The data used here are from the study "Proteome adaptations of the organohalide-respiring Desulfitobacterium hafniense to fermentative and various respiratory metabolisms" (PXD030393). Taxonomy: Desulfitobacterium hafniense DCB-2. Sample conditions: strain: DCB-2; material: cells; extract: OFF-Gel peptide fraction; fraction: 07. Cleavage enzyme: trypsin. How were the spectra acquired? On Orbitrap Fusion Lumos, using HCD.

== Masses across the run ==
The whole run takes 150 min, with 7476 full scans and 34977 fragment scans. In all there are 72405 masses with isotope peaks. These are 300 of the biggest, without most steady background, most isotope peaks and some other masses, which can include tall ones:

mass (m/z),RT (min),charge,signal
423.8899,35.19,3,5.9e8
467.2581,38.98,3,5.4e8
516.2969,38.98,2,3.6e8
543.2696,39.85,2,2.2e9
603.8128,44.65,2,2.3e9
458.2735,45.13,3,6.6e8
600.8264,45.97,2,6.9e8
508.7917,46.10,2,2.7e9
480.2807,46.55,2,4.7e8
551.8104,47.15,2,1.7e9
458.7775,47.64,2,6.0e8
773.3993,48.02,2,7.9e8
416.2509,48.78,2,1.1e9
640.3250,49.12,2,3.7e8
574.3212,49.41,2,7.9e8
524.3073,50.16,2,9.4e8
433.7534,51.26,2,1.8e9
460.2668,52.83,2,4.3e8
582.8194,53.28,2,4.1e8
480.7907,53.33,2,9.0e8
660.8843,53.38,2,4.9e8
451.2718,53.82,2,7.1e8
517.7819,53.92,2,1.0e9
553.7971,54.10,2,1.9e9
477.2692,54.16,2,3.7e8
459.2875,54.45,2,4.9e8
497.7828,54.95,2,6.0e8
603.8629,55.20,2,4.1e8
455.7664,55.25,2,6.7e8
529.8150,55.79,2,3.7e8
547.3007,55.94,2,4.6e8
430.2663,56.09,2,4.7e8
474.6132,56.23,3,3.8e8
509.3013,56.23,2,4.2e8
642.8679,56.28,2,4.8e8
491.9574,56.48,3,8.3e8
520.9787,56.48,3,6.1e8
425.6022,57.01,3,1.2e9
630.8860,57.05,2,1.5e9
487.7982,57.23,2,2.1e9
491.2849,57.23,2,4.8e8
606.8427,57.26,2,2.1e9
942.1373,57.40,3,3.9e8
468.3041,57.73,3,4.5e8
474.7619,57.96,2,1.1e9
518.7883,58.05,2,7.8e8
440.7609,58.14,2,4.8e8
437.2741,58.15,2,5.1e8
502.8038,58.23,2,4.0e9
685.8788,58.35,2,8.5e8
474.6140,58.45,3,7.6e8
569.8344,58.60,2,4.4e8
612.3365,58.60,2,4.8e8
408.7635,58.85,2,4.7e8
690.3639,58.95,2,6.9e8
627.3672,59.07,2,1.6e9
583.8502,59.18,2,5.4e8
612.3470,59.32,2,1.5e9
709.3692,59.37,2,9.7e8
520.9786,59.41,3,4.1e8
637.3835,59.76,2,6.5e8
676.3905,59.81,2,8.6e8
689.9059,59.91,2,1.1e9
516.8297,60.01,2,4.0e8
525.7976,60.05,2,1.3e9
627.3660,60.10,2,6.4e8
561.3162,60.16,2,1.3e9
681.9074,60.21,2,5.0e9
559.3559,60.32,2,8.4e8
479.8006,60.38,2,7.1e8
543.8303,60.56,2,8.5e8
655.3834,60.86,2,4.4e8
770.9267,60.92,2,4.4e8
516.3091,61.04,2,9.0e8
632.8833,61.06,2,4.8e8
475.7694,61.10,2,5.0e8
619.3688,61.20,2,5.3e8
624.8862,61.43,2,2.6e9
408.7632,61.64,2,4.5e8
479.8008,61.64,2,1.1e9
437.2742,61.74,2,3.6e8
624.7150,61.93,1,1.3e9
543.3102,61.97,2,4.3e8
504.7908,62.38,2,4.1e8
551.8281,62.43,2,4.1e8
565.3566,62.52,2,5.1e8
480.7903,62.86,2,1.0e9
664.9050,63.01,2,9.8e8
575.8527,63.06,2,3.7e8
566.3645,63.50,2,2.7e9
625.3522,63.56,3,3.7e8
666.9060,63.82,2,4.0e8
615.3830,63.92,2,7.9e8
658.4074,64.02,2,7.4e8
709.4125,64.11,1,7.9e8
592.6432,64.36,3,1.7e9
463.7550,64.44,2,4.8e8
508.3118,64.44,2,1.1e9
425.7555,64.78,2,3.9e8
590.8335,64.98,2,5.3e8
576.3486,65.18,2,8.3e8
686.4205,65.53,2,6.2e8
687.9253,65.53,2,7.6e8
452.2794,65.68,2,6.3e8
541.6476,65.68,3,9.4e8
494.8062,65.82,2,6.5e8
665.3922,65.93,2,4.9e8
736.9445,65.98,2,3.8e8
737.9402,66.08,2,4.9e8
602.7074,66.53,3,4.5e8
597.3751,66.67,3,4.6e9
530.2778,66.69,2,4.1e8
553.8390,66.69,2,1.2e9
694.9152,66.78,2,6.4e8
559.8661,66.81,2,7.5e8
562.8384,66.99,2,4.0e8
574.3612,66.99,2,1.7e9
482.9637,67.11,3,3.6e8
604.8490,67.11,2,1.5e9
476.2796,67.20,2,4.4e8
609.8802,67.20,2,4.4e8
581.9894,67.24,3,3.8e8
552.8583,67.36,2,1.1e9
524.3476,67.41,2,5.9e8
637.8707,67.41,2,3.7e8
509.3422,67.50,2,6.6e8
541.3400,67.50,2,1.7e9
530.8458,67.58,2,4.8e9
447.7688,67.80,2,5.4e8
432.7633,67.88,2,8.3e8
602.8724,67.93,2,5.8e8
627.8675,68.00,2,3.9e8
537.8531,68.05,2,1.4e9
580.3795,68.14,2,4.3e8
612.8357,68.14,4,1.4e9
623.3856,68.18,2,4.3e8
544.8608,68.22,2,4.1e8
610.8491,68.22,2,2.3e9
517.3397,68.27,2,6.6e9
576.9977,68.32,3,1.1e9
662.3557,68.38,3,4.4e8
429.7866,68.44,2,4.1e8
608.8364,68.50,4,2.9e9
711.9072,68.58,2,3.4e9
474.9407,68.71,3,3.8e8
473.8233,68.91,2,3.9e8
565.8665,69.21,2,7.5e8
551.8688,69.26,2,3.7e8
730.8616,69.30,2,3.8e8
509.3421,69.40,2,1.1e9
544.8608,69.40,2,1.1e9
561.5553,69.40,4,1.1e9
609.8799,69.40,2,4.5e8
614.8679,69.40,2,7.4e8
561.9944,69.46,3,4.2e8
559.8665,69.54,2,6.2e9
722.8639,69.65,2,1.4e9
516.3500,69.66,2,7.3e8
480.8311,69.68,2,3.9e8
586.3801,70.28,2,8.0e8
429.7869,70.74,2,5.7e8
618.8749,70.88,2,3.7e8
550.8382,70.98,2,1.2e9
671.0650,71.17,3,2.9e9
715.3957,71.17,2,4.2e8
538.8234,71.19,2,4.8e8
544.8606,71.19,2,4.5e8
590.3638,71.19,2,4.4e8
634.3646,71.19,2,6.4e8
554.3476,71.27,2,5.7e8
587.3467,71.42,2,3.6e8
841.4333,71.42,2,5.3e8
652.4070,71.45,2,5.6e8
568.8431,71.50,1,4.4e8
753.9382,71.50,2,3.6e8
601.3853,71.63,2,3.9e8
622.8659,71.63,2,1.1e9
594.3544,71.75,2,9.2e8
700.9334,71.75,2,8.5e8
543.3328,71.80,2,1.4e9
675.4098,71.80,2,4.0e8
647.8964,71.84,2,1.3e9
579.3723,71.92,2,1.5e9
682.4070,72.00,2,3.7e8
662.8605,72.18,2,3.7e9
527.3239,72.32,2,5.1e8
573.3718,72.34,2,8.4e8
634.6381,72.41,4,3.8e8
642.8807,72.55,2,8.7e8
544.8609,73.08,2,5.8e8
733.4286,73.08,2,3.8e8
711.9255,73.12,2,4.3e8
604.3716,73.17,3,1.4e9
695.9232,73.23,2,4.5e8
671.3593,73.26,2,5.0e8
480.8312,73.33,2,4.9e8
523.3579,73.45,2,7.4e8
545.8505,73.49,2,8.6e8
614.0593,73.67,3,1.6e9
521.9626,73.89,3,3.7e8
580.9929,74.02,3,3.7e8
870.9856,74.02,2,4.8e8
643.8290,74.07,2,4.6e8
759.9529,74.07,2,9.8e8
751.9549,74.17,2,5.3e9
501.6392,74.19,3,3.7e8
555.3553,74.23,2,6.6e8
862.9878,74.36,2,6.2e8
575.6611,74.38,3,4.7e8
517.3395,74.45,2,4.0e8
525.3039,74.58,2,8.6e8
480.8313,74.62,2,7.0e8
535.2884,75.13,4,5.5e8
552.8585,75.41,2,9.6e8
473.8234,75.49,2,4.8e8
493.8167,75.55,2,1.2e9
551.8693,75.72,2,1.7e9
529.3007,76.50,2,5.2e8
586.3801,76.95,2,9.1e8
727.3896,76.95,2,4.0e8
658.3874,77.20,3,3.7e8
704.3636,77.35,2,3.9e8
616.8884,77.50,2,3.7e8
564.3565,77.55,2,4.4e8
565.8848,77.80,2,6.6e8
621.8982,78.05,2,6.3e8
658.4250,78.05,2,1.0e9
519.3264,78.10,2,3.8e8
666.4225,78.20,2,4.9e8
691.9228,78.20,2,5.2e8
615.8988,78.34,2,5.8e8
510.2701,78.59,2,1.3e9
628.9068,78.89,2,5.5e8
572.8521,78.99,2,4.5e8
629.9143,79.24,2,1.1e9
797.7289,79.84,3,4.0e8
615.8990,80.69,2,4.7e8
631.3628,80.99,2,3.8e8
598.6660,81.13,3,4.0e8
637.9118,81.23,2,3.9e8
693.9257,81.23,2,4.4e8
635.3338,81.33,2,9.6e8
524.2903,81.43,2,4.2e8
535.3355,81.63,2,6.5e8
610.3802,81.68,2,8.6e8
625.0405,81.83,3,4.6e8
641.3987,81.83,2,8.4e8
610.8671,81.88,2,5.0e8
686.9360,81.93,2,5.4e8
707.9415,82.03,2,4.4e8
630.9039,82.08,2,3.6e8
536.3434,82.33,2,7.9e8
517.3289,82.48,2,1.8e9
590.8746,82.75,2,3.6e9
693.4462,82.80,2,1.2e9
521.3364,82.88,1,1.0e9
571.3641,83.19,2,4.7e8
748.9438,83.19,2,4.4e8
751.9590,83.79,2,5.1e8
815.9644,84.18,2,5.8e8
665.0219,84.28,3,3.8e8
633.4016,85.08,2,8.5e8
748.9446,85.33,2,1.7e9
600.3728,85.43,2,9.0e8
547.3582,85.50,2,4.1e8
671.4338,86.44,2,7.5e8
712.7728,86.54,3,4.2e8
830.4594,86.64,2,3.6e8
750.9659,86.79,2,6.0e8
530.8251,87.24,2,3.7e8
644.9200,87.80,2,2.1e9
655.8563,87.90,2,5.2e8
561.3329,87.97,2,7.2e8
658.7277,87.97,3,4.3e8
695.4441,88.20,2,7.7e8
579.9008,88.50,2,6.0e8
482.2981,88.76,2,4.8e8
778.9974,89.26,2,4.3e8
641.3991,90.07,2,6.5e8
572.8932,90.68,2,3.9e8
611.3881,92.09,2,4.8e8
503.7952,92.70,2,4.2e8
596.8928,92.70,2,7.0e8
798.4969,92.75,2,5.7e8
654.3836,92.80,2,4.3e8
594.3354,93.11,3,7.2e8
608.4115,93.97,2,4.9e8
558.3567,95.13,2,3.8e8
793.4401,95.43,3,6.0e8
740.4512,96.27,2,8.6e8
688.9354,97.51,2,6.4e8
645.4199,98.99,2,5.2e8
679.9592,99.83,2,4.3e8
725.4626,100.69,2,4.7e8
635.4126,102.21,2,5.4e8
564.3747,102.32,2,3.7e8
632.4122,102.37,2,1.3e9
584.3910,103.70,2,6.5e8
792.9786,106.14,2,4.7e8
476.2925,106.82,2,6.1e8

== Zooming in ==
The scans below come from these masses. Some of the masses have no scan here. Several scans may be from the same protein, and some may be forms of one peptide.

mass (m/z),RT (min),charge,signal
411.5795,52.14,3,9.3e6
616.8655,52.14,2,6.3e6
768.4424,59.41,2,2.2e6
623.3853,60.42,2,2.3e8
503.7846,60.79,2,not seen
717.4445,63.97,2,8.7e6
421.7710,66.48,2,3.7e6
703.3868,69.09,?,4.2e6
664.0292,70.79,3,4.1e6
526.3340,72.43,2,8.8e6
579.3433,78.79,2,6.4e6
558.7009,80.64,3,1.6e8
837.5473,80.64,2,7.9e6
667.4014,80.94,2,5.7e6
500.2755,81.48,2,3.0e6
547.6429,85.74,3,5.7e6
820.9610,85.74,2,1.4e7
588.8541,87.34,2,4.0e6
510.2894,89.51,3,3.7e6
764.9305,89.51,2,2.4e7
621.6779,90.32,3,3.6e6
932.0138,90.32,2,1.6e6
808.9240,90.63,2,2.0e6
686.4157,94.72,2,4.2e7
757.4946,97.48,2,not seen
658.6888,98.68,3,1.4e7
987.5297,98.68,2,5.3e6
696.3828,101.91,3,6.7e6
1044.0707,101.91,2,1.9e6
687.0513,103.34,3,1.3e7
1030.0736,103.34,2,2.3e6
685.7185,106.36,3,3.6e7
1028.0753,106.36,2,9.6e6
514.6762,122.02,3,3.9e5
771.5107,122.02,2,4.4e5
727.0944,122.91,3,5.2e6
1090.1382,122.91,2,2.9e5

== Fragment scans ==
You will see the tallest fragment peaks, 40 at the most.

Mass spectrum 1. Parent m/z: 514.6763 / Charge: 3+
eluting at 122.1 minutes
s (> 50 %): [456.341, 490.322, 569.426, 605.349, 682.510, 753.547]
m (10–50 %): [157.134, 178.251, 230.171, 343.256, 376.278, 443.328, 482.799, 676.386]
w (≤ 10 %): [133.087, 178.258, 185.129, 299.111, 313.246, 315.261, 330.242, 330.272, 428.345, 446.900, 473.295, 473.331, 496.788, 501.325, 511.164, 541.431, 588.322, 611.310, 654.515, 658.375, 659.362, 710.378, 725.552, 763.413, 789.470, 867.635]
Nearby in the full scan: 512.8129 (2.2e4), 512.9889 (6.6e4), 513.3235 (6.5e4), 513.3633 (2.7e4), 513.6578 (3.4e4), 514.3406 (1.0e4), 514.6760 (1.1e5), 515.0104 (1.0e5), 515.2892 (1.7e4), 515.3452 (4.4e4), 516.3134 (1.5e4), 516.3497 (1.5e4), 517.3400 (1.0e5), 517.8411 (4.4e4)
Sequence: (+229.16)-LLLLALADNK(+229.16) (confidence 0.99)
Protein: GCN5-related N-acetyltransferase (Dhaf_2686, B8FWA0)
Peak labels: 157.134: internal LA-CO; 185.129: internal LA; 230.171: tag ion; 315.261: a1; 343.256: b1; 376.278: y1; 428.345: a2; 456.341: b2; 473.295: y2-NH3; 490.322: y2; 541.431: a3; 569.426: b3; 588.322: y3-NH3; 605.349: y3; 654.515: a4; 658.375: y4-H2O; 659.362: y4-NH3; 676.386: y4; 682.510: b4; 725.552: a5; 753.547: b5; 789.470: y5

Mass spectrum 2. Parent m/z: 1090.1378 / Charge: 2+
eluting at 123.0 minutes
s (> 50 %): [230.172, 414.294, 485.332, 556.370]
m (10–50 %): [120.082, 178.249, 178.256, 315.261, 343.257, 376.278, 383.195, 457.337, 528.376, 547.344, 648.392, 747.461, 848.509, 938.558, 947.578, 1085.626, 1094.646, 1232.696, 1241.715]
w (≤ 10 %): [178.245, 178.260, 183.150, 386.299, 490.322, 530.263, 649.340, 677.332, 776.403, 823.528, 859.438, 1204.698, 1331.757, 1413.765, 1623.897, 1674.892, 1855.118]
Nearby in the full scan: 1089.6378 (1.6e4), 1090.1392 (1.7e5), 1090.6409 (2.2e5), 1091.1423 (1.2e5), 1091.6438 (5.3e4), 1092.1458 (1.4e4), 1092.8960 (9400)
Sequence: (+229.16)-LAAAPLGDFFVTVTGNK(+229.16) (confidence 0.99)
Protein: Adenosylhomocysteinase (ahcY, B8G010)
Peak labels: 120.082: immonium F; 230.172: tag ion; 315.261: a1; 343.257: b1; 376.278: y1; 383.195: internal PLGD; 386.299: a2; 414.294: b2; 457.337: a3; 485.332: b3; 490.322: y2; 528.376: a4; 530.263: internal PLGDF; 547.344: y3; 556.370: b4; 648.392: y4; 677.332: internal PLGDFF; 747.461: y5; 823.528: b7; 848.509: y6; 938.558: b8; 947.578: y7; 1085.626: b9; 1094.646: y8; 1204.698: a10; 1232.696: b10; 1241.715: y9; 1331.757: b11; 1413.765: y11; 1623.897: y13

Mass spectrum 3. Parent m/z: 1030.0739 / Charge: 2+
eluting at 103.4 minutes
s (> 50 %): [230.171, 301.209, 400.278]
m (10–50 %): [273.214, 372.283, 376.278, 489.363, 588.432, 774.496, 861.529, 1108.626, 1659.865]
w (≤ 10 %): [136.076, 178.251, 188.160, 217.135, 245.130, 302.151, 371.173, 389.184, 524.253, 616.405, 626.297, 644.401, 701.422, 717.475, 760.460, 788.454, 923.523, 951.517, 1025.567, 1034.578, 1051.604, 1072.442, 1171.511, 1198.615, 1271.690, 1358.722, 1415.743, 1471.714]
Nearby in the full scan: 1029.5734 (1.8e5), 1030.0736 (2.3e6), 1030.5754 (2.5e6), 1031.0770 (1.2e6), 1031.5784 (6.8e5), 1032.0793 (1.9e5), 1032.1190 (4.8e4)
Sequence: (+229.16)-AVPFGSYGW(+3.99)SGEVIK(+229.16) (confidence 0.90)
Protein: Beta-lactamase domain protein (Dhaf_1187, B8G130)
Peak labels: 136.076: immonium Y; 217.135: internal PF-CO; 230.171: tag ion; 245.130: internal PF; 273.214: a1; 301.209: b1; 302.151: internal PFG; 372.283: a2; 376.278: y1; 389.184: internal PFGS; 400.278: b2; 489.363: y2; 588.432: y3; 616.405: a4; 644.401: b4; 701.422: b5; 717.475: y4; 760.460: a6; 774.496: y5; 788.454: b6; 861.529: y6; 923.523: a7; 951.517: b7; 1034.578: y7-NH3; 1051.604: y7; 1108.626: y8; 1198.615: b9; 1271.690: y9; 1358.722: y10; 1415.743: y11; 1471.714: b12; 1659.865: y13

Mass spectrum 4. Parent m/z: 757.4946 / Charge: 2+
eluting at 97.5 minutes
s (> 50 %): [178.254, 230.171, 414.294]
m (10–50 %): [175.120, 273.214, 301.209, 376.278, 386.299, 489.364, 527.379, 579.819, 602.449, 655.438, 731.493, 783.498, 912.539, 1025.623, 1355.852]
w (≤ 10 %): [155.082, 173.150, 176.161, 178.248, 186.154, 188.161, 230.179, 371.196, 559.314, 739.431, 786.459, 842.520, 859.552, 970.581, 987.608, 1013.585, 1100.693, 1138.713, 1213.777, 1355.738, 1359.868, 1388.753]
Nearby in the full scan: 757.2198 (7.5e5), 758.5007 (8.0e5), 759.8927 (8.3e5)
Sequence: (+229.16)-ALLQQELLK(+229.16) (confidence 0.99)
Protein: ABC transporter related (Dhaf_4558, B8FWR1)
Peak labels: 230.171: tag ion; 273.214: a1; 301.209: b1; 371.196: internal QEL; 376.278: y1; 386.299: a2; 414.294: b2; 489.364: y2; 527.379: b3; 602.449: y3; 655.438: b4; 731.493: y4; 783.498: b5; 842.520: y5-NH3; 859.552: y5; 912.539: b6; 970.581: y6-NH3; 987.608: y6; 1025.623: b7; 1100.693: y7; 1138.713: b8; 1213.777: y8

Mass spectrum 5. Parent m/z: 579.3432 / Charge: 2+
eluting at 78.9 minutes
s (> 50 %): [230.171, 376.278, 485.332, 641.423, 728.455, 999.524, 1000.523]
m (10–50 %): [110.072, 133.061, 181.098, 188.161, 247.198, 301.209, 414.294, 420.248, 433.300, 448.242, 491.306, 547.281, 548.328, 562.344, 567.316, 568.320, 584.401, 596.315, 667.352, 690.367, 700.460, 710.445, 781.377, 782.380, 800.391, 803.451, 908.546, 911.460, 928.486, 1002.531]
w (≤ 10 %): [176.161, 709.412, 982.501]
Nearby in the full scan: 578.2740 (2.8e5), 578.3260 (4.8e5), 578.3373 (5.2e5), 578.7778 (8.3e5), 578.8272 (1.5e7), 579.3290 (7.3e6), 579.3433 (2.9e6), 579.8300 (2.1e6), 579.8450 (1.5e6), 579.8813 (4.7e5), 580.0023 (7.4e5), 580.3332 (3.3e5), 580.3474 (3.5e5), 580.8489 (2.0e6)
Sequence: (+229.16)-AIAVGSPTVN (confidence 0.99)
Protein: Beta-lactamase domain protein (Dhaf_1187, B8G130)
Peak labels: 133.061: y1; 230.171: tag ion; 301.209: b1; 414.294: b2; 485.332: b3; 584.401: b4; 641.423: b5; 700.460: a6; 710.445: b6-H2O; 728.455: b6; 908.546: b8-H2O

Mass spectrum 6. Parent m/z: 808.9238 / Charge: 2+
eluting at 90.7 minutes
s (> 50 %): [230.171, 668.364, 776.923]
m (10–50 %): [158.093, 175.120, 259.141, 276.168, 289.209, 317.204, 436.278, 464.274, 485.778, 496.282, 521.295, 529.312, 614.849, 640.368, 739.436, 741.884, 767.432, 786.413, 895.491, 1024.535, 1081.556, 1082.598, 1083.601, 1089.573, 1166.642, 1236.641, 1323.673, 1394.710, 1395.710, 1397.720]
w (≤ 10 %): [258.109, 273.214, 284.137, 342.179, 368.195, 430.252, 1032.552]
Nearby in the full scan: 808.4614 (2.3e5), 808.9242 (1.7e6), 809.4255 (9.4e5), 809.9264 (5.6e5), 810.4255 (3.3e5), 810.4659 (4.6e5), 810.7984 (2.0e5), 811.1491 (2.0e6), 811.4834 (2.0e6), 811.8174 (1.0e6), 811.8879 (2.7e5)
Sequence: (+229.16)-SFGFVQEGLM(+15.99)TR (confidence 0.99)
Protein: GCN5-related N-acetyltransferase (Dhaf_2686, B8FWA0)
Peak labels: 158.093: y1-NH3; 175.120: y1; 230.171: tag ion; 259.141: y2-NH3; 276.168: y2; 289.209: a1; 317.204: b1; 436.278: a2; 464.274: b2; 521.295: b3; 529.312: y5-CH4SO; 640.368: a4; 668.364: b4; 739.436: a5; 767.432: b5; 776.923: parent-CH4SO++; 786.413: y7-CH4SO; 895.491: b6; 1024.535: b7; 1032.552: y9-CH4SO; 1081.556: b8; 1089.573: y10-CH4SO; 1236.641: y11-CH4SO; 1323.673: b10-H2O

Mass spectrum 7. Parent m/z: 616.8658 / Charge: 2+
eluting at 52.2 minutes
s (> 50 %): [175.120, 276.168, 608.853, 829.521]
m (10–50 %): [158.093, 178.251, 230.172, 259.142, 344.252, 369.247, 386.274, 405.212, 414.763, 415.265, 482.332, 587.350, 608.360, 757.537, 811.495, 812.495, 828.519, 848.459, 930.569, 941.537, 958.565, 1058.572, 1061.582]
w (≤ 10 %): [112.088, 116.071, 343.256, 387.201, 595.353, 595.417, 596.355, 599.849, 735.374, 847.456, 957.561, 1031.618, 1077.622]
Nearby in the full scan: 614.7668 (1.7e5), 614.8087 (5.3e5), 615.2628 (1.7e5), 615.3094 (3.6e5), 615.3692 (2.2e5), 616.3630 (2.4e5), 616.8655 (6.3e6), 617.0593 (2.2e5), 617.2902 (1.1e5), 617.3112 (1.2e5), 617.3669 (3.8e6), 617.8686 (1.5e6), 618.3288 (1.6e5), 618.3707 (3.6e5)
Sequence: (+229.16)-RIITDETR (confidence 0.95)
Protein: Ketol-acid reductoisomerase (NADP(+)) (ilvC, B8FU98)
Peak labels: 112.088: immonium R-NH3; 158.093: y1-NH3; 175.120: y1; 230.172: tag ion; 259.142: y2-NH3; 276.168: y2; 386.274: b1; 387.201: y3-H2O; 405.212: y3; 414.763: b5++; 482.332: b2-NH3; 595.417: b3-NH3; 811.495: b5-NH3; 828.519: b5; 847.456: y7; 957.561: b6

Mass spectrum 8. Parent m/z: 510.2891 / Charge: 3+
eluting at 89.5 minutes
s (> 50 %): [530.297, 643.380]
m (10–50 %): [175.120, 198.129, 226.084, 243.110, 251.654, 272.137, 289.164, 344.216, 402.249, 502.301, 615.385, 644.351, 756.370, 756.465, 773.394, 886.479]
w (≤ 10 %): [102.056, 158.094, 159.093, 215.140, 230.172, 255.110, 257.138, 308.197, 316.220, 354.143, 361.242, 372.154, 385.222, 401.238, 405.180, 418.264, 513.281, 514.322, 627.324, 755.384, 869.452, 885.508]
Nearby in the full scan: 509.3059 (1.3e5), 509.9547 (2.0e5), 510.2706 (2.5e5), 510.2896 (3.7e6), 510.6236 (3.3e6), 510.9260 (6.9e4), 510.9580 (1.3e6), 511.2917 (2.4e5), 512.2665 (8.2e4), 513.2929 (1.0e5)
Sequence: (+229.16)-NWLLENQINR (confidence 0.99)
Protein: Ketol-acid reductoisomerase (NADP(+)) (ilvC, B8FU98)
Peak labels: 102.056: immonium E; 158.094: y1-NH3; 159.093: immonium W; 175.120: y1; 230.172: tag ion; 243.110: internal NQ; 272.137: y2-NH3; 289.164: y2; 316.220: a1; 344.216: b1; 354.143: internal ENQ-H2O; 372.154: internal ENQ; 385.222: y3-NH3; 402.249: y3; 502.301: a2; 513.281: y4-NH3; 530.297: b2; 615.385: a3; 627.324: y5-NH3; 643.380: b3; 644.351: y5; 755.384: y6-H2O; 756.370: y6-NH3; 756.465: b4; 773.394: y6; 869.452: y7-NH3; 885.508: b5; 886.479: y7

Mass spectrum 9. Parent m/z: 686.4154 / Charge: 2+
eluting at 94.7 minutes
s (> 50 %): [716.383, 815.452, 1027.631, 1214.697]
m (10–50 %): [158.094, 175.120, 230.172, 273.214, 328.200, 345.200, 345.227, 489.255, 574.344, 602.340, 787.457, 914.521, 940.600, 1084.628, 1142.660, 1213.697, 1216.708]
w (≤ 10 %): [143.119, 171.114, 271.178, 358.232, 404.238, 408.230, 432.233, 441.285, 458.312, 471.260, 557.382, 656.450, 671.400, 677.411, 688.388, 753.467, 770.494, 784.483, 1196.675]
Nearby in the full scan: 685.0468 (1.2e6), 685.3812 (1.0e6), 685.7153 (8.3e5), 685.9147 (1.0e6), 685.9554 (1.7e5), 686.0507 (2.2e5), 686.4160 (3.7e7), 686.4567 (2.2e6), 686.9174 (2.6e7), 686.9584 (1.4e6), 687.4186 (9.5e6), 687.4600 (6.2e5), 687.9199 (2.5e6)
Sequence: (+229.16)-DSGLNVVIGLR (confidence 0.99)
Protein: Ketol-acid reductoisomerase (NADP(+)) (ilvC, B8FU98)
Peak labels: 143.119: internal GL-CO; 158.094: y1-NH3; 171.114: internal GL; 175.120: y1; 230.172: tag ion; 271.178: y2-NH3; 328.200: y3-NH3; 345.200: b1; 345.227: y3; 404.238: a2; 432.233: b2; 441.285: y4-NH3; 458.312: y4; 489.255: b3; 557.382: y5; 574.344: a4; 602.340: b4; 656.450: y6; 677.411: parent-H2O++; 688.388: a5; 716.383: b5; 753.467: y7-NH3; 770.494: y7; 787.457: a6; 815.452: b6; 914.521: b7; 940.600: y9; 1027.631: y10; 1084.628: b9

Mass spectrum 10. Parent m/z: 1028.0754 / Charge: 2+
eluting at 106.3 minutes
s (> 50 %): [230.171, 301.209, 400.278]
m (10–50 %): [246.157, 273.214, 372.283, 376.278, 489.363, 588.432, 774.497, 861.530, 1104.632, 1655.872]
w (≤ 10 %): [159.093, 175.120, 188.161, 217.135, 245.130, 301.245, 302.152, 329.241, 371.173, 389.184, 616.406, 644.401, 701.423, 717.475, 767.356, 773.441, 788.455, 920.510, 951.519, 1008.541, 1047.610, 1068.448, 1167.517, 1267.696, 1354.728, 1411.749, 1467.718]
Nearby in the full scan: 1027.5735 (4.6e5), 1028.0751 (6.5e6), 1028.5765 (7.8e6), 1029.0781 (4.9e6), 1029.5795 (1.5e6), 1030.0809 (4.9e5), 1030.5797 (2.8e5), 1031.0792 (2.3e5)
Compared with scan 3, the neutral mass is about 4.00 Da lighter. Shared peaks include scan 3's b6, b7, y1, y2, y3, y4, y5 and y6. Shifted by that mass: that scan's b12 to 1467.718, y7 to 1047.610, y8 to 1104.632, y9 to 1267.696, y10 to 1354.728.
Sequence: (+229.16)-AVPFGSYGWSGEVIK(+229.16) (confidence 0.99)
Protein: Beta-lactamase domain protein (Dhaf_1187, B8G130)
Peak labels: 159.093: immonium W; 217.135: internal PF-CO; 230.171: tag ion; 245.130: internal PF; 273.214: a1; 301.209: b1; 302.152: internal PFG; 372.283: a2; 376.278: y1; 389.184: internal PFGS; 400.278: b2; 489.363: y2; 588.432: y3; 616.406: a4; 644.401: b4; 701.423: b5; 717.475: y4; 774.497: y5; 788.455: b6; 861.530: y6; 951.519: b7; 1008.541: b8; 1047.610: y7; 1104.632: y8; 1267.696: y9; 1354.728: y10; 1411.749: y11; 1467.718: b12; 1655.872: y13

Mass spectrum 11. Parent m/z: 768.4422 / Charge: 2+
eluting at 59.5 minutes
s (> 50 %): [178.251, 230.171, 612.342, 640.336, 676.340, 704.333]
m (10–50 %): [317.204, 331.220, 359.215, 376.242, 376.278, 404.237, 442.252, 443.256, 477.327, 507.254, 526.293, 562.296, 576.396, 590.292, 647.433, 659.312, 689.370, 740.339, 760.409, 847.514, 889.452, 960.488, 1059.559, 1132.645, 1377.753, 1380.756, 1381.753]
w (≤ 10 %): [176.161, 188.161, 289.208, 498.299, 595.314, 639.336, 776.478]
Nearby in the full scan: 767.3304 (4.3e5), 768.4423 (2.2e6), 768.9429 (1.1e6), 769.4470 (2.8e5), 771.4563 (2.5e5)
Sequence: (+229.16)-SSPSTAEAVTK(+229.16) (confidence 0.99)
Protein: Prephenate dehydratase (pheA, B8G013)
Peak labels: 230.171: tag ion; 289.208: a1; 317.204: b1; 376.242: a2; 376.278: y1; 404.237: b2; 477.327: y2; 576.396: y3; 647.433: y4; 689.370: b5; 760.409: b6; 776.478: y5; 847.514: y6; 889.452: b7; 960.488: b8; 1059.559: b9; 1132.645: y9

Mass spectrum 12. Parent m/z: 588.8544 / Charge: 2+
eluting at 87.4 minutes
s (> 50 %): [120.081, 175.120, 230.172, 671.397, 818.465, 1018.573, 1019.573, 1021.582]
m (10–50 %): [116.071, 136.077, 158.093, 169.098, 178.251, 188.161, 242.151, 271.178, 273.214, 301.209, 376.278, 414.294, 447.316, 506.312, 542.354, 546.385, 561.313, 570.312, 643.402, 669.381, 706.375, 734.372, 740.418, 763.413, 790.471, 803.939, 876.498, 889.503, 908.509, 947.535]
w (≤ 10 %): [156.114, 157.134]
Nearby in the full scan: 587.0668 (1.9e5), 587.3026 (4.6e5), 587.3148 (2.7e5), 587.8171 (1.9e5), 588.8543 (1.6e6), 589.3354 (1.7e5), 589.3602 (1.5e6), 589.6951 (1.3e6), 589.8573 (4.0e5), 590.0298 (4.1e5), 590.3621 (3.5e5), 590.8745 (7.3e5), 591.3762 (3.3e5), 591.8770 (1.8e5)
Sequence: (+229.16)-ALQEFALR (confidence 0.99)
Protein: Prephenate dehydratase (pheA, B8G013)
Peak labels: 120.081: immonium F; 158.093: y1-NH3; 175.120: y1; 230.172: tag ion; 242.151: internal LQ; 271.178: y2-NH3; 273.214: a1; 301.209: b1; 414.294: b2; 506.312: y4; 542.354: b3; 643.402: a4; 671.397: b4; 763.413: y6; 790.471: a5; 818.465: b5; 876.498: y7; 889.503: b6

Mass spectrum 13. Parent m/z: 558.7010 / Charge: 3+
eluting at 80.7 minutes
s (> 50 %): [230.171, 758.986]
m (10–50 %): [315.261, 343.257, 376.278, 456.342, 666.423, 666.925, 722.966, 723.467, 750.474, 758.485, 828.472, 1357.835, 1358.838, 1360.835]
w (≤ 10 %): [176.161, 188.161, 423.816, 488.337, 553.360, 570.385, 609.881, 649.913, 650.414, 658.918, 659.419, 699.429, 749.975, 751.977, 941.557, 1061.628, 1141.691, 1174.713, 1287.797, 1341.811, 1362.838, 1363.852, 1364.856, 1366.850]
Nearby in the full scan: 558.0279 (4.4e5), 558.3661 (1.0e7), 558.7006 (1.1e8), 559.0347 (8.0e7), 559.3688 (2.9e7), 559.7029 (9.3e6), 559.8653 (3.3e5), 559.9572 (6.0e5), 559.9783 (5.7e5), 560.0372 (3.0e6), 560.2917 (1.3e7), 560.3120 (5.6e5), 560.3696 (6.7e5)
Sequence: (+229.16)-LLNEELK(+229.16)K(+229.16) (confidence 0.99)
Protein: Beta-lactamase domain protein (Dhaf_1187, B8G130)
Peak labels: 230.171: tag ion; 315.261: a1; 343.257: b1; 376.278: y1; 423.816: y3++; 456.342: b2; 488.337: y4++; 553.360: b3-NH3; 570.385: b3; 609.881: y6++; 649.913: b7++; 650.414: b7++ isotope; 666.423: y7++; 666.925: y7++ isotope; 699.429: b4; 828.472: b5; 941.557: b6

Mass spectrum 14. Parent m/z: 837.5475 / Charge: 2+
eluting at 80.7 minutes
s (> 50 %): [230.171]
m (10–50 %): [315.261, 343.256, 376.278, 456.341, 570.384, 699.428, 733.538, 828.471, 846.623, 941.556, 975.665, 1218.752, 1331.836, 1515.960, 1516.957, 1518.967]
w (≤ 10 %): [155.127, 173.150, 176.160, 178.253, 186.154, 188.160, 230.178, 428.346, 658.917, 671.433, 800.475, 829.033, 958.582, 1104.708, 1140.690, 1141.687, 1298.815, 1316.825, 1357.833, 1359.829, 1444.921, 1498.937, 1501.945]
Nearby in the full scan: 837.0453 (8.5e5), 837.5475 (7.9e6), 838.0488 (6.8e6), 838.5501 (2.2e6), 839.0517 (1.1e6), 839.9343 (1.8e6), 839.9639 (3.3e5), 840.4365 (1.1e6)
The same neutral mass as scan 13, at another charge and at about the same time. Shared peaks include that scan's b1, b2, b3, b4, b5, b6 and y1.
Sequence: (+229.16)-LLNEELK(+229.16)K(+229.16) (confidence 0.99)
Protein: Beta-lactamase domain protein (Dhaf_1187, B8G130)
Peak labels: 230.171: tag ion; 315.261: a1; 343.256: b1; 376.278: y1; 428.346: a2; 456.341: b2; 570.384: b3; 671.433: a4; 699.428: b4; 733.538: y2; 800.475: a5; 828.471: b5; 829.033: parent-NH3++; 846.623: y3; 941.556: b6; 975.665: y4; 1104.708: y5; 1218.752: y6; 1298.815: b7; 1331.836: y7

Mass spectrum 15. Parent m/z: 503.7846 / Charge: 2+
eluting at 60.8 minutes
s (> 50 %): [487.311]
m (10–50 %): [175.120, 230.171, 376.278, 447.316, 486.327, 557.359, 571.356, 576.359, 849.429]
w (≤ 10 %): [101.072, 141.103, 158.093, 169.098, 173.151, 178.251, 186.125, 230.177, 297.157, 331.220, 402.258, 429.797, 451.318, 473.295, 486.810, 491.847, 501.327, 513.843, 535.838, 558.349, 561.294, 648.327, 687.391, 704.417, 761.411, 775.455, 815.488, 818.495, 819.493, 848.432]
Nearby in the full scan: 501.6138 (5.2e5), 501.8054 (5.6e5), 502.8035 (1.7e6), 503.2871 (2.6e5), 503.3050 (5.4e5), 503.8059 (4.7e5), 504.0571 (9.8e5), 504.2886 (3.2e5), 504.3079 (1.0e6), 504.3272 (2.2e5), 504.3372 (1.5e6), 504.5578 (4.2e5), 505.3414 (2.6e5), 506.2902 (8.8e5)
Sequence: (+229.16)-MAESLAR (confidence 0.90)
Protein: Beta-lactamase domain protein (Dhaf_1187, B8G130)
Peak labels: 158.093: y1-NH3; 175.120: y1; 230.171: tag ion; 561.294: b3; 648.327: b4; 761.411: b5

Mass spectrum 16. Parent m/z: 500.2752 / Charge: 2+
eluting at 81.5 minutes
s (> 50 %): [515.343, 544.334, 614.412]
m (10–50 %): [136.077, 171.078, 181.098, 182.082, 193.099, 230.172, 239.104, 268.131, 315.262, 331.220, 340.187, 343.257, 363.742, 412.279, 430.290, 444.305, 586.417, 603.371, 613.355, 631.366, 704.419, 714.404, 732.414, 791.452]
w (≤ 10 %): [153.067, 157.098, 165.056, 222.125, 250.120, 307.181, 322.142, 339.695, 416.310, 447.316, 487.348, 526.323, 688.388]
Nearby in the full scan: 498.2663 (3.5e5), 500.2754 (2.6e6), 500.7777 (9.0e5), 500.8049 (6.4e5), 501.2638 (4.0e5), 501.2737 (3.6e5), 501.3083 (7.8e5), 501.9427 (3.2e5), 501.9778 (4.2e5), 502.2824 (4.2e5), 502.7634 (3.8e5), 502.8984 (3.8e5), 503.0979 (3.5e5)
Sequence: (+229.16)-TIAVM(+15.99)GY (confidence 0.99)
Protein: Ketol-acid reductoisomerase (NADP(+)) (ilvC, B8FU98)
Peak labels: 136.077: immonium Y; 182.082: y1; 230.172: tag ion; 239.104: y2; 322.142: y3-CH4SO; 331.220: b1; 416.310: a2; 444.305: b2; 487.348: a3; 515.343: b3; 586.417: a4; 614.412: b4

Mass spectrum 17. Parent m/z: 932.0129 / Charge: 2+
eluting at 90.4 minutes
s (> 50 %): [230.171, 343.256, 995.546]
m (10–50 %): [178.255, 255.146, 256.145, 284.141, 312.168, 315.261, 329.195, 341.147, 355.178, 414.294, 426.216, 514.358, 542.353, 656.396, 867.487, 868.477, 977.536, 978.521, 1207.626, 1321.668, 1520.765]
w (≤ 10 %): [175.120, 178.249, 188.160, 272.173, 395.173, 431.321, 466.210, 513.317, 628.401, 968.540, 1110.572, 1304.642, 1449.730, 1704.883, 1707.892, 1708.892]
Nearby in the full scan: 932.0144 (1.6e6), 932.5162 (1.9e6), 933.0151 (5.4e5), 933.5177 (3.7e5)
Sequence: (+229.16)-IAQNPDQPWAAIGPR (confidence 0.99)
Protein: Prephenate dehydratase (pheA, B8G013)
Peak labels: 175.120: y1; 230.171: tag ion; 255.146: y2-NH3; 256.145: internal PW-CO; 272.173: y2; 284.141: internal PW; 312.168: y3-NH3; 315.261: a1; 329.195: y3; 341.147: internal PDQ; 343.256: b1; 355.178: internal PWA; 414.294: b2; 426.216: internal PWAA; 513.317: y5; 514.358: a3; 542.353: b3; 628.401: a4; 656.396: b4; 867.487: y8; 868.477: b6; 978.521: b7-H2O; 995.546: y9; 1110.572: y10; 1207.626: y11; 1304.642: y12-NH3; 1321.668: y12; 1449.730: y13; 1520.765: y14

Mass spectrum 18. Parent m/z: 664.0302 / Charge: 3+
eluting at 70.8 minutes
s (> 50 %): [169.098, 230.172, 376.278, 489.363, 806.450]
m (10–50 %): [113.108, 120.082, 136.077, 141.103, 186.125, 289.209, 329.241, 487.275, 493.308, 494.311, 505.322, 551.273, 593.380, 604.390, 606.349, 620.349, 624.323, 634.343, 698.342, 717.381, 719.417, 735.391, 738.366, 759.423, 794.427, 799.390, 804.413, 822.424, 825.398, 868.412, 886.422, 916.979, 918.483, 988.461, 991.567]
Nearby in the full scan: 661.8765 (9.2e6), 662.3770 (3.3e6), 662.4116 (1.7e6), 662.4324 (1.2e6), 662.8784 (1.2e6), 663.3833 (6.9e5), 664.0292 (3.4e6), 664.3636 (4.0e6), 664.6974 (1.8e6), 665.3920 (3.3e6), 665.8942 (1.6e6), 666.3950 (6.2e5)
Sequence: (+229.16)-GSSYNSYLIRDEK(+229.16) (confidence 0.99)
Protein: Beta-lactamase domain protein (Dhaf_1187, B8G130)
Peak labels: 136.077: immonium Y; 230.172: tag ion; 376.278: y1; 505.322: y2; 620.349: y3; 624.323: b4; 738.366: b5; 759.423: y4-NH3; 799.390: b12-NH3++; 825.398: b6; 988.461: b7

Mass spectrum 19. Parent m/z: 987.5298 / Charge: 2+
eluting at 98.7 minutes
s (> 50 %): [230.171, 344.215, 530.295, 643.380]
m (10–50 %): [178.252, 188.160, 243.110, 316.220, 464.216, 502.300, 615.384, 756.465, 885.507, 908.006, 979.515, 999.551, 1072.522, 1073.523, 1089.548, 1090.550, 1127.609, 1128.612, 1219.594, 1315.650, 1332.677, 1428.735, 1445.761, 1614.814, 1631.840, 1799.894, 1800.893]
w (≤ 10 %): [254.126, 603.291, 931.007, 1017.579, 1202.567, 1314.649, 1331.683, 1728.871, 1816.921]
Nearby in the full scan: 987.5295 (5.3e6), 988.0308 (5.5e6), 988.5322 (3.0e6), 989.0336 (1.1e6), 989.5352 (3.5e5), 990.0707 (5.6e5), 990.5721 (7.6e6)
Compared with scan 8, the neutral mass is about 445.20 Da heavier. Recurring here: that scan's b1, b2, b3, b4 and b5. Shifted by that mass: that scan's y5 to 1089.548 (y9 here), y7 to 1331.683 (y11 here).
Sequence: (+229.16)-NWLLENQINRPSFN (confidence 0.99)
Protein: Ketol-acid reductoisomerase (NADP(+)) (ilvC, B8FU98)
Peak labels: 230.171: tag ion; 243.110: internal NQ; 316.220: a1; 344.215: b1; 464.216: y4; 502.300: a2; 530.295: b2; 603.291: y5-NH3; 615.384: a3; 643.380: b3; 756.465: b4; 885.507: b5; 999.551: b6; 1072.522: y9-NH3; 1073.523: y9-NH3 isotope; 1089.548: y9; 1090.550: y9 isotope; 1127.609: b7; 1314.649: y11-NH3; 1331.683: y11

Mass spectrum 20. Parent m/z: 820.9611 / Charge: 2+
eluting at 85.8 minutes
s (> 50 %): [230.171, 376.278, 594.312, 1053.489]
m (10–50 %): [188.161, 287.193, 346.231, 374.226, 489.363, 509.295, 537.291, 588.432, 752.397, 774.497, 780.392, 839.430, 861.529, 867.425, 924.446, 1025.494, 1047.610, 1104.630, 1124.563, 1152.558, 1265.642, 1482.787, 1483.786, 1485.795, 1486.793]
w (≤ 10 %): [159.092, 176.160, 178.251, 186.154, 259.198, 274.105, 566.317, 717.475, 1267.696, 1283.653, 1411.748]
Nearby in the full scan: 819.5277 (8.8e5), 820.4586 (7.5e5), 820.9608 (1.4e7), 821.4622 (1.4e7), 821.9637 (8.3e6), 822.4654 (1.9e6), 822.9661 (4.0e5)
Compared with scan 10, the neutral mass is about 414.23 Da lighter. Shared peaks include scan 10's y2, y3, y4, y5, y6, y7, y8 and y9. Shifted by that mass: scan 10's b5 to 287.193 (b1 here), b6 to 374.226 (b2 here), b7 to 537.291 (b3 here), b8 to 594.312 (b4 here), b12 to 1053.489 (b8 here).
Sequence: (+229.16)-GSYGWSGEVIK(+229.16) (confidence 0.99)
Protein: Beta-lactamase domain protein (Dhaf_1187, B8G130)
Peak labels: 159.092: immonium W; 230.171: tag ion; 259.198: a1; 274.105: internal SGE; 287.193: b1; 346.231: a2; 374.226: b2; 376.278: y1; 489.363: y2; 509.295: a3; 537.291: b3; 566.317: a4; 588.432: y3; 594.312: b4; 717.475: y4; 752.397: a5; 774.497: y5; 780.392: b5; 839.430: a6; 861.529: y6; 867.425: b6; 924.446: b7; 1025.494: a8; 1047.610: y7; 1053.489: b8; 1104.630: y8; 1124.563: a9; 1152.558: b9; 1265.642: b10; 1267.696: y9

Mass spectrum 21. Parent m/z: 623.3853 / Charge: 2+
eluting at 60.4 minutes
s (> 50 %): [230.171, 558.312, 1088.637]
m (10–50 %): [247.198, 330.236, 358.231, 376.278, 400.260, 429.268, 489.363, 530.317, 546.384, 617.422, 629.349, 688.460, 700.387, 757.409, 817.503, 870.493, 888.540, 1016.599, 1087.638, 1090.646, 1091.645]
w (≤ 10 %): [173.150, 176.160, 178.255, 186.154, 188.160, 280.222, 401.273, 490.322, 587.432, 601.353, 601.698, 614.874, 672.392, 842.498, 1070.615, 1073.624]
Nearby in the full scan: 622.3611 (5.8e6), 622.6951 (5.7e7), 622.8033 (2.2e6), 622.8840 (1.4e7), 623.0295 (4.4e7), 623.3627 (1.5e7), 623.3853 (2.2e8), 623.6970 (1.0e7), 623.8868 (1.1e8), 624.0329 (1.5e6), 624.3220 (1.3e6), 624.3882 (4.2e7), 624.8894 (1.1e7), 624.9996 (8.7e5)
Sequence: (+229.16)-QAEAAGLK(+229.16) (confidence 0.99)
Protein: Ketol-acid reductoisomerase (NADP(+)) (ilvC, B8FU98)
Peak labels: 230.171: tag ion; 330.236: a1; 358.231: b1; 376.278: y1; 401.273: a2; 429.268: b2; 489.363: y2; 530.317: a3; 546.384: y3; 558.312: b3; 601.353: a4; 614.874: parent-NH3++; 617.422: y4; 629.349: b4; 672.392: a5; 688.460: y5; 700.387: b5; 757.409: b6; 817.503: y6; 842.498: a7; 870.493: b7; 888.540: y7

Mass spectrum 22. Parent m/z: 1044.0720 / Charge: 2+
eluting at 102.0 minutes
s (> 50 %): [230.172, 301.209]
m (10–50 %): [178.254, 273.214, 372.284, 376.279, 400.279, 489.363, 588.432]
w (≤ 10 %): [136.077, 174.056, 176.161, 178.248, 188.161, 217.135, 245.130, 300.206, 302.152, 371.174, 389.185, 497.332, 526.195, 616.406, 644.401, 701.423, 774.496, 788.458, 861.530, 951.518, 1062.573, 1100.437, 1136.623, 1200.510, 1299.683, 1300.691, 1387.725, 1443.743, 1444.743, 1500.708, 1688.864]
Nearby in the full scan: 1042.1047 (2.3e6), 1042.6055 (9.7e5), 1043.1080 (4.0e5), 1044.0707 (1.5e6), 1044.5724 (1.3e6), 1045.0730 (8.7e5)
Against scan 10, this peptide measures about 31.99 Da heavier. Recurring here: scan 10's b5, b6, b7, y1, y2, y3, y5 and y6. Shifted by that mass: that scan's y8 to 1136.623, y9 to 1299.683, y11 to 1443.743.
Sequence: (+229.16)-AVPFGSYGW(+31.99)SGEVIK(+229.16) (confidence 0.90)
Protein: Beta-lactamase domain protein (Dhaf_1187, B8G130)
Peak labels: 136.077: immonium Y; 217.135: internal PF-CO; 230.172: tag ion; 245.130: internal PF; 273.214: a1; 301.209: b1; 302.152: internal PFG; 372.284: a2; 376.279: y1; 389.185: internal PFGS; 400.279: b2; 489.363: y2; 497.332: b3; 526.195: internal SYGW(+31.99); 588.432: y3; 616.406: a4; 644.401: b4; 701.423: b5; 774.496: y5; 788.458: b6; 861.530: y6; 951.518: b7; 1062.573: y7-NH3; 1136.623: y8; 1299.683: y9; 1443.743: y11; 1444.743: y11 isotope

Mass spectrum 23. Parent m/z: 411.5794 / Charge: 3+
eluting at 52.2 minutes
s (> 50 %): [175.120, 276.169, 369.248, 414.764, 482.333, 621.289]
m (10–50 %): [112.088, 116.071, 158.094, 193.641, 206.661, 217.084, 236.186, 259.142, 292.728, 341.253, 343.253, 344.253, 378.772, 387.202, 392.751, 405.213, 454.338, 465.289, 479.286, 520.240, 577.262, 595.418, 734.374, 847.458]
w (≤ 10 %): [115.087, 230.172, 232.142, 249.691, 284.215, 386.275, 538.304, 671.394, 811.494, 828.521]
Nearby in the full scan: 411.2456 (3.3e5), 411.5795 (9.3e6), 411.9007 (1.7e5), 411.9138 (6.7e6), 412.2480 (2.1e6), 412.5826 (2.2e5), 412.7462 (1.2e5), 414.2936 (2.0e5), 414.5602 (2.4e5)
The same neutral mass as scan 7, in a different charge state and at about the same time. Shared peaks include that scan's b1, b5, b5++, y1, y2, y3 and y7.
Sequence: (+229.16)-RIITDETR (confidence 0.99)
Protein: Ketol-acid reductoisomerase (NADP(+)) (ilvC, B8FU98)
Peak labels: 112.088: immonium R-NH3; 158.094: y1-NH3; 175.120: y1; 193.641: b1++; 217.084: internal TD; 230.172: tag ion; 259.142: y2-NH3; 276.169: y2; 386.275: b1; 387.202: y3-H2O; 405.213: y3; 414.764: b5++; 479.286: b6++; 482.333: b2-NH3; 520.240: y4; 595.418: b3-NH3; 621.289: y5; 734.374: y6; 811.494: b5-NH3; 828.521: b5; 847.458: y7

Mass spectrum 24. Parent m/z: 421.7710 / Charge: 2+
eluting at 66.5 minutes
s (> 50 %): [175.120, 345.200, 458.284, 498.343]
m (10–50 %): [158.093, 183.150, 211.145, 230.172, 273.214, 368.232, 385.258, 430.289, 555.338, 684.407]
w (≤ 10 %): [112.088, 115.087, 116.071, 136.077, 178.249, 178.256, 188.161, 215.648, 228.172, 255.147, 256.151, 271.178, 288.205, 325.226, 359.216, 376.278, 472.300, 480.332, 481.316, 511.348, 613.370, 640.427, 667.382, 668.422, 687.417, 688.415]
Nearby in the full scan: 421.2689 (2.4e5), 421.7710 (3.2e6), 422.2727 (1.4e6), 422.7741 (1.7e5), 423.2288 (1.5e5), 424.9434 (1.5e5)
Sequence: unknown

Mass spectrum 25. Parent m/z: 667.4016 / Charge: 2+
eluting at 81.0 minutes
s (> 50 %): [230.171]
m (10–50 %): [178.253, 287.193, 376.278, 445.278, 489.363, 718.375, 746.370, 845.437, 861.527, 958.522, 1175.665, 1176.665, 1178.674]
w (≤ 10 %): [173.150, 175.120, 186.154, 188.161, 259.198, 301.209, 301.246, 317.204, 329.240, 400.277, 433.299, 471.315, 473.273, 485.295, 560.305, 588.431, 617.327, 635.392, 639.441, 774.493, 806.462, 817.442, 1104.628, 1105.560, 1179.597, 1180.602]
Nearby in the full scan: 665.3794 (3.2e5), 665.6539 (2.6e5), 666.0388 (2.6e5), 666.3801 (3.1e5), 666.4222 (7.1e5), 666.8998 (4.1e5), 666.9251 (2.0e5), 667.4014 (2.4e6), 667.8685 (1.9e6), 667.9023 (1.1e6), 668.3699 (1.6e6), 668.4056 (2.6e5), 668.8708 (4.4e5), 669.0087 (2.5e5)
Against scan 20, the neutral mass is about 307.12 Da lighter. Shared peaks include that scan's b1, y1, y2, y3, y5 and y6. Moved by the same mass: scan 20's b5 to 473.273 (b2 here), b6 to 560.305 (b3 here), b7 to 617.327 (b4 here), b8 to 746.370 (b5 here), b9 to 845.437 (b6 here).
Sequence: (+229.16)-GWSGEVIK(+229.16) (confidence 0.99)
Protein: Beta-lactamase domain protein (Dhaf_1187, B8G130)
Peak labels: 230.171: tag ion; 259.198: a1; 287.193: b1; 376.278: y1; 445.278: a2; 473.273: b2; 489.363: y2; 560.305: b3; 588.431: y3; 617.327: b4; 718.375: a5; 746.370: b5; 774.493: y5; 817.442: a6; 845.437: b6; 861.527: y6; 958.522: b7

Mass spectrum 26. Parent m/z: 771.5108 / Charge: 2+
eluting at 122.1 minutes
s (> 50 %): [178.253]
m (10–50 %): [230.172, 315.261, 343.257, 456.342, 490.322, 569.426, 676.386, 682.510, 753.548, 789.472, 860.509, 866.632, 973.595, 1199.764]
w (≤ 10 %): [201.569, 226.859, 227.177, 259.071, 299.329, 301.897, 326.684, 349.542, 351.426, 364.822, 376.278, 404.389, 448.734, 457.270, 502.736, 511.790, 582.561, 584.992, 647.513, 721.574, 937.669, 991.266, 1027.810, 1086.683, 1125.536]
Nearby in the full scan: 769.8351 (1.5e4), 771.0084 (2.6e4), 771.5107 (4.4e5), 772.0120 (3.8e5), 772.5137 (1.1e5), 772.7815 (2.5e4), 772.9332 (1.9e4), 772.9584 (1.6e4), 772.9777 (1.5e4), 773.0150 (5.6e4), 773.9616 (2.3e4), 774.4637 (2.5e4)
Same neutral mass as scan 1, at another charge and at about the same time. Shared peaks include scan 1's b2, b3, b4, b5, y1, y2, y4 and y5.
Sequence: (+229.16)-LLLLALADNK(+229.16) (confidence 0.99)
Protein: GCN5-related N-acetyltransferase (Dhaf_2686, B8FWA0)
Peak labels: 227.177: internal LL; 230.172: tag ion; 315.261: a1; 343.257: b1; 376.278: y1; 456.342: b2; 490.322: y2; 569.426: b3; 676.386: y4; 682.510: b4; 753.548: b5; 789.472: y5; 860.509: y6; 866.632: b6; 937.669: b7; 973.595: y7; 1086.683: y8; 1199.764: y9

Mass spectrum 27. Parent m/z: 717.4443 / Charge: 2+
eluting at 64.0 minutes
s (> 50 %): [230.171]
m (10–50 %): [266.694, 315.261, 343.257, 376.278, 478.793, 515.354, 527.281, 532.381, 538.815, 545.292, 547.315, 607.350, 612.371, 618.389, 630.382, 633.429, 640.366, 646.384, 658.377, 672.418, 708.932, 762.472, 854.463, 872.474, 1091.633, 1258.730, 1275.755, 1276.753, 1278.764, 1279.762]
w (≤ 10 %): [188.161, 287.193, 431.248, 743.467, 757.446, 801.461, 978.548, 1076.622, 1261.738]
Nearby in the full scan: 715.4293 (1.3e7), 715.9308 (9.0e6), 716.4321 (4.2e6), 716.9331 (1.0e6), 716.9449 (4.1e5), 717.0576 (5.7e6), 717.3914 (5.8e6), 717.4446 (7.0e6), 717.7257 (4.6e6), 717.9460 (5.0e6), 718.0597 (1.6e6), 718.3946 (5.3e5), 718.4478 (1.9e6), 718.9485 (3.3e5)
Sequence: (+229.16)-IITDETRK(+229.16) (confidence 0.99)
Protein: Ketol-acid reductoisomerase (NADP(+)) (ilvC, B8FU98)
Peak labels: 230.171: tag ion; 315.261: a1; 343.257: b1; 376.278: y1; 515.354: y2-NH3; 532.381: y2; 633.429: y3; 672.418: b4; 708.932: parent-NH3++; 762.472: y4; 801.461: b5; 978.548: y6; 1091.633: y7

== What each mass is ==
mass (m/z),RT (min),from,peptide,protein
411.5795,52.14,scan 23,(+229.16)-RIITDETR,ilvC
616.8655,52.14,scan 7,(+229.16)-RIITDETR,ilvC
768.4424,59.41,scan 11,(+229.16)-SSPSTAEAVTK(+229.16),pheA
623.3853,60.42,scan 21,(+229.16)-QAEAAGLK(+229.16),ilvC
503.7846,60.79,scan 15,(+229.16)-MAESLAR,Beta-lactamase domain protein (B8G130)
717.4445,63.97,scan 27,(+229.16)-IITDETRK(+229.16),ilvC
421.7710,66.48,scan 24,unknown,-
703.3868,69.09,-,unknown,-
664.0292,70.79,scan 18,(+229.16)-GSSYNSYLIRDEK(+229.16),Beta-lactamase domain protein (B8G130)
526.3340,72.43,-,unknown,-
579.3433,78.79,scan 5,(+229.16)-AIAVGSPTVN,Beta-lactamase domain protein (B8G130)
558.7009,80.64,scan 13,(+229.16)-LLNEELK(+229.16)K(+229.16),Beta-lactamase domain protein (B8G130)
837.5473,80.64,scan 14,(+229.16)-LLNEELK(+229.16)K(+229.16),Beta-lactamase domain protein (B8G130)
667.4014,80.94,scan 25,(+229.16)-GWSGEVIK(+229.16),Beta-lactamase domain protein (B8G130)
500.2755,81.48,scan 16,(+229.16)-TIAVM(+15.99)GY,ilvC
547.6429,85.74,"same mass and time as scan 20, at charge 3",(+229.16)-GSYGWSGEVIK(+229.16),Beta-lactamase domain protein (B8G130)
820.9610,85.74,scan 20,(+229.16)-GSYGWSGEVIK(+229.16),Beta-lactamase domain protein (B8G130)
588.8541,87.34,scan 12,(+229.16)-ALQEFALR,pheA
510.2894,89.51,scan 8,(+229.16)-NWLLENQINR,ilvC
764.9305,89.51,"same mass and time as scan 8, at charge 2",(+229.16)-NWLLENQINR,ilvC
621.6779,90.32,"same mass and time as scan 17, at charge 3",(+229.16)-IAQNPDQPWAAIGPR,pheA
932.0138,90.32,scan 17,(+229.16)-IAQNPDQPWAAIGPR,pheA
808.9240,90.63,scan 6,(+229.16)-SFGFVQEGLM(+15.99)TR,GCN5-related N-acetyltransferase (B8FWA0)
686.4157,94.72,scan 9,(+229.16)-DSGLNVVIGLR,ilvC
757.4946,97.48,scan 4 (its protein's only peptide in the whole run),(+229.16)-ALLQQELLK(+229.16),ABC transporter related (B8FWR1) (rests on one peptide)
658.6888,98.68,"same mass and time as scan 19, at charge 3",(+229.16)-NWLLENQINRPSFN,ilvC
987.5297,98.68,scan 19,(+229.16)-NWLLENQINRPSFN,ilvC
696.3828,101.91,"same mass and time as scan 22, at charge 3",(+229.16)-AVPFGSYGW(+31.99)SGEVIK(+229.16),Beta-lactamase domain protein (B8G130)
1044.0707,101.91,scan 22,(+229.16)-AVPFGSYGW(+31.99)SGEVIK(+229.16),Beta-lactamase domain protein (B8G130)
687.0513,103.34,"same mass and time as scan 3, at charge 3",(+229.16)-AVPFGSYGW(+3.99)SGEVIK(+229.16),Beta-lactamase domain protein (B8G130)
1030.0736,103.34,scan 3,(+229.16)-AVPFGSYGW(+3.99)SGEVIK(+229.16),Beta-lactamase domain protein (B8G130)
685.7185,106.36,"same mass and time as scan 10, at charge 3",(+229.16)-AVPFGSYGWSGEVIK(+229.16),Beta-lactamase domain protein (B8G130)
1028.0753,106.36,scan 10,(+229.16)-AVPFGSYGWSGEVIK(+229.16),Beta-lactamase domain protein (B8G130)
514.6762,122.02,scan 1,(+229.16)-LLLLALADNK(+229.16),GCN5-related N-acetyltransferase (B8FWA0)
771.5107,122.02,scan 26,(+229.16)-LLLLALADNK(+229.16),GCN5-related N-acetyltransferase (B8FWA0)
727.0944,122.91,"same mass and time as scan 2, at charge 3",(+229.16)-LAAAPLGDFFVTVTGNK(+229.16),ahcY
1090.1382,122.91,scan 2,(+229.16)-LAAAPLGDFFVTVTGNK(+229.16),ahcY

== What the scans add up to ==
- Scans 1, 6 and 26: 2 peptides of GCN5-related N-acetyltransferase (Dhaf_2686, B8FWA0). These scans cover residues 67-76 and 148-159 of its 178 residues.
- Scans 3, 5, 10, 13, 14, 15, 18, 20, 22 and 25: 7 peptides of Beta-lactamase domain protein (Dhaf_1187, B8G130). These scans cover residues 32-44, 266-272, 305-314 and 338-360 of its 396 residues.
- Scans 7, 8, 9, 16, 19, 21, 23 and 27: 7 peptides of Ketol-acid reductoisomerase (NADP(+)) (ilvC, B8FU98). These scans cover residues 19-25, 38-48, 56-63, 265-273 and 290-303 of its 333 residues.
- Scans 11, 12 and 17: 3 peptides of Prephenate dehydratase (pheA, B8G013). These scans cover residues 134-159 and 216-223 of its 286 residues.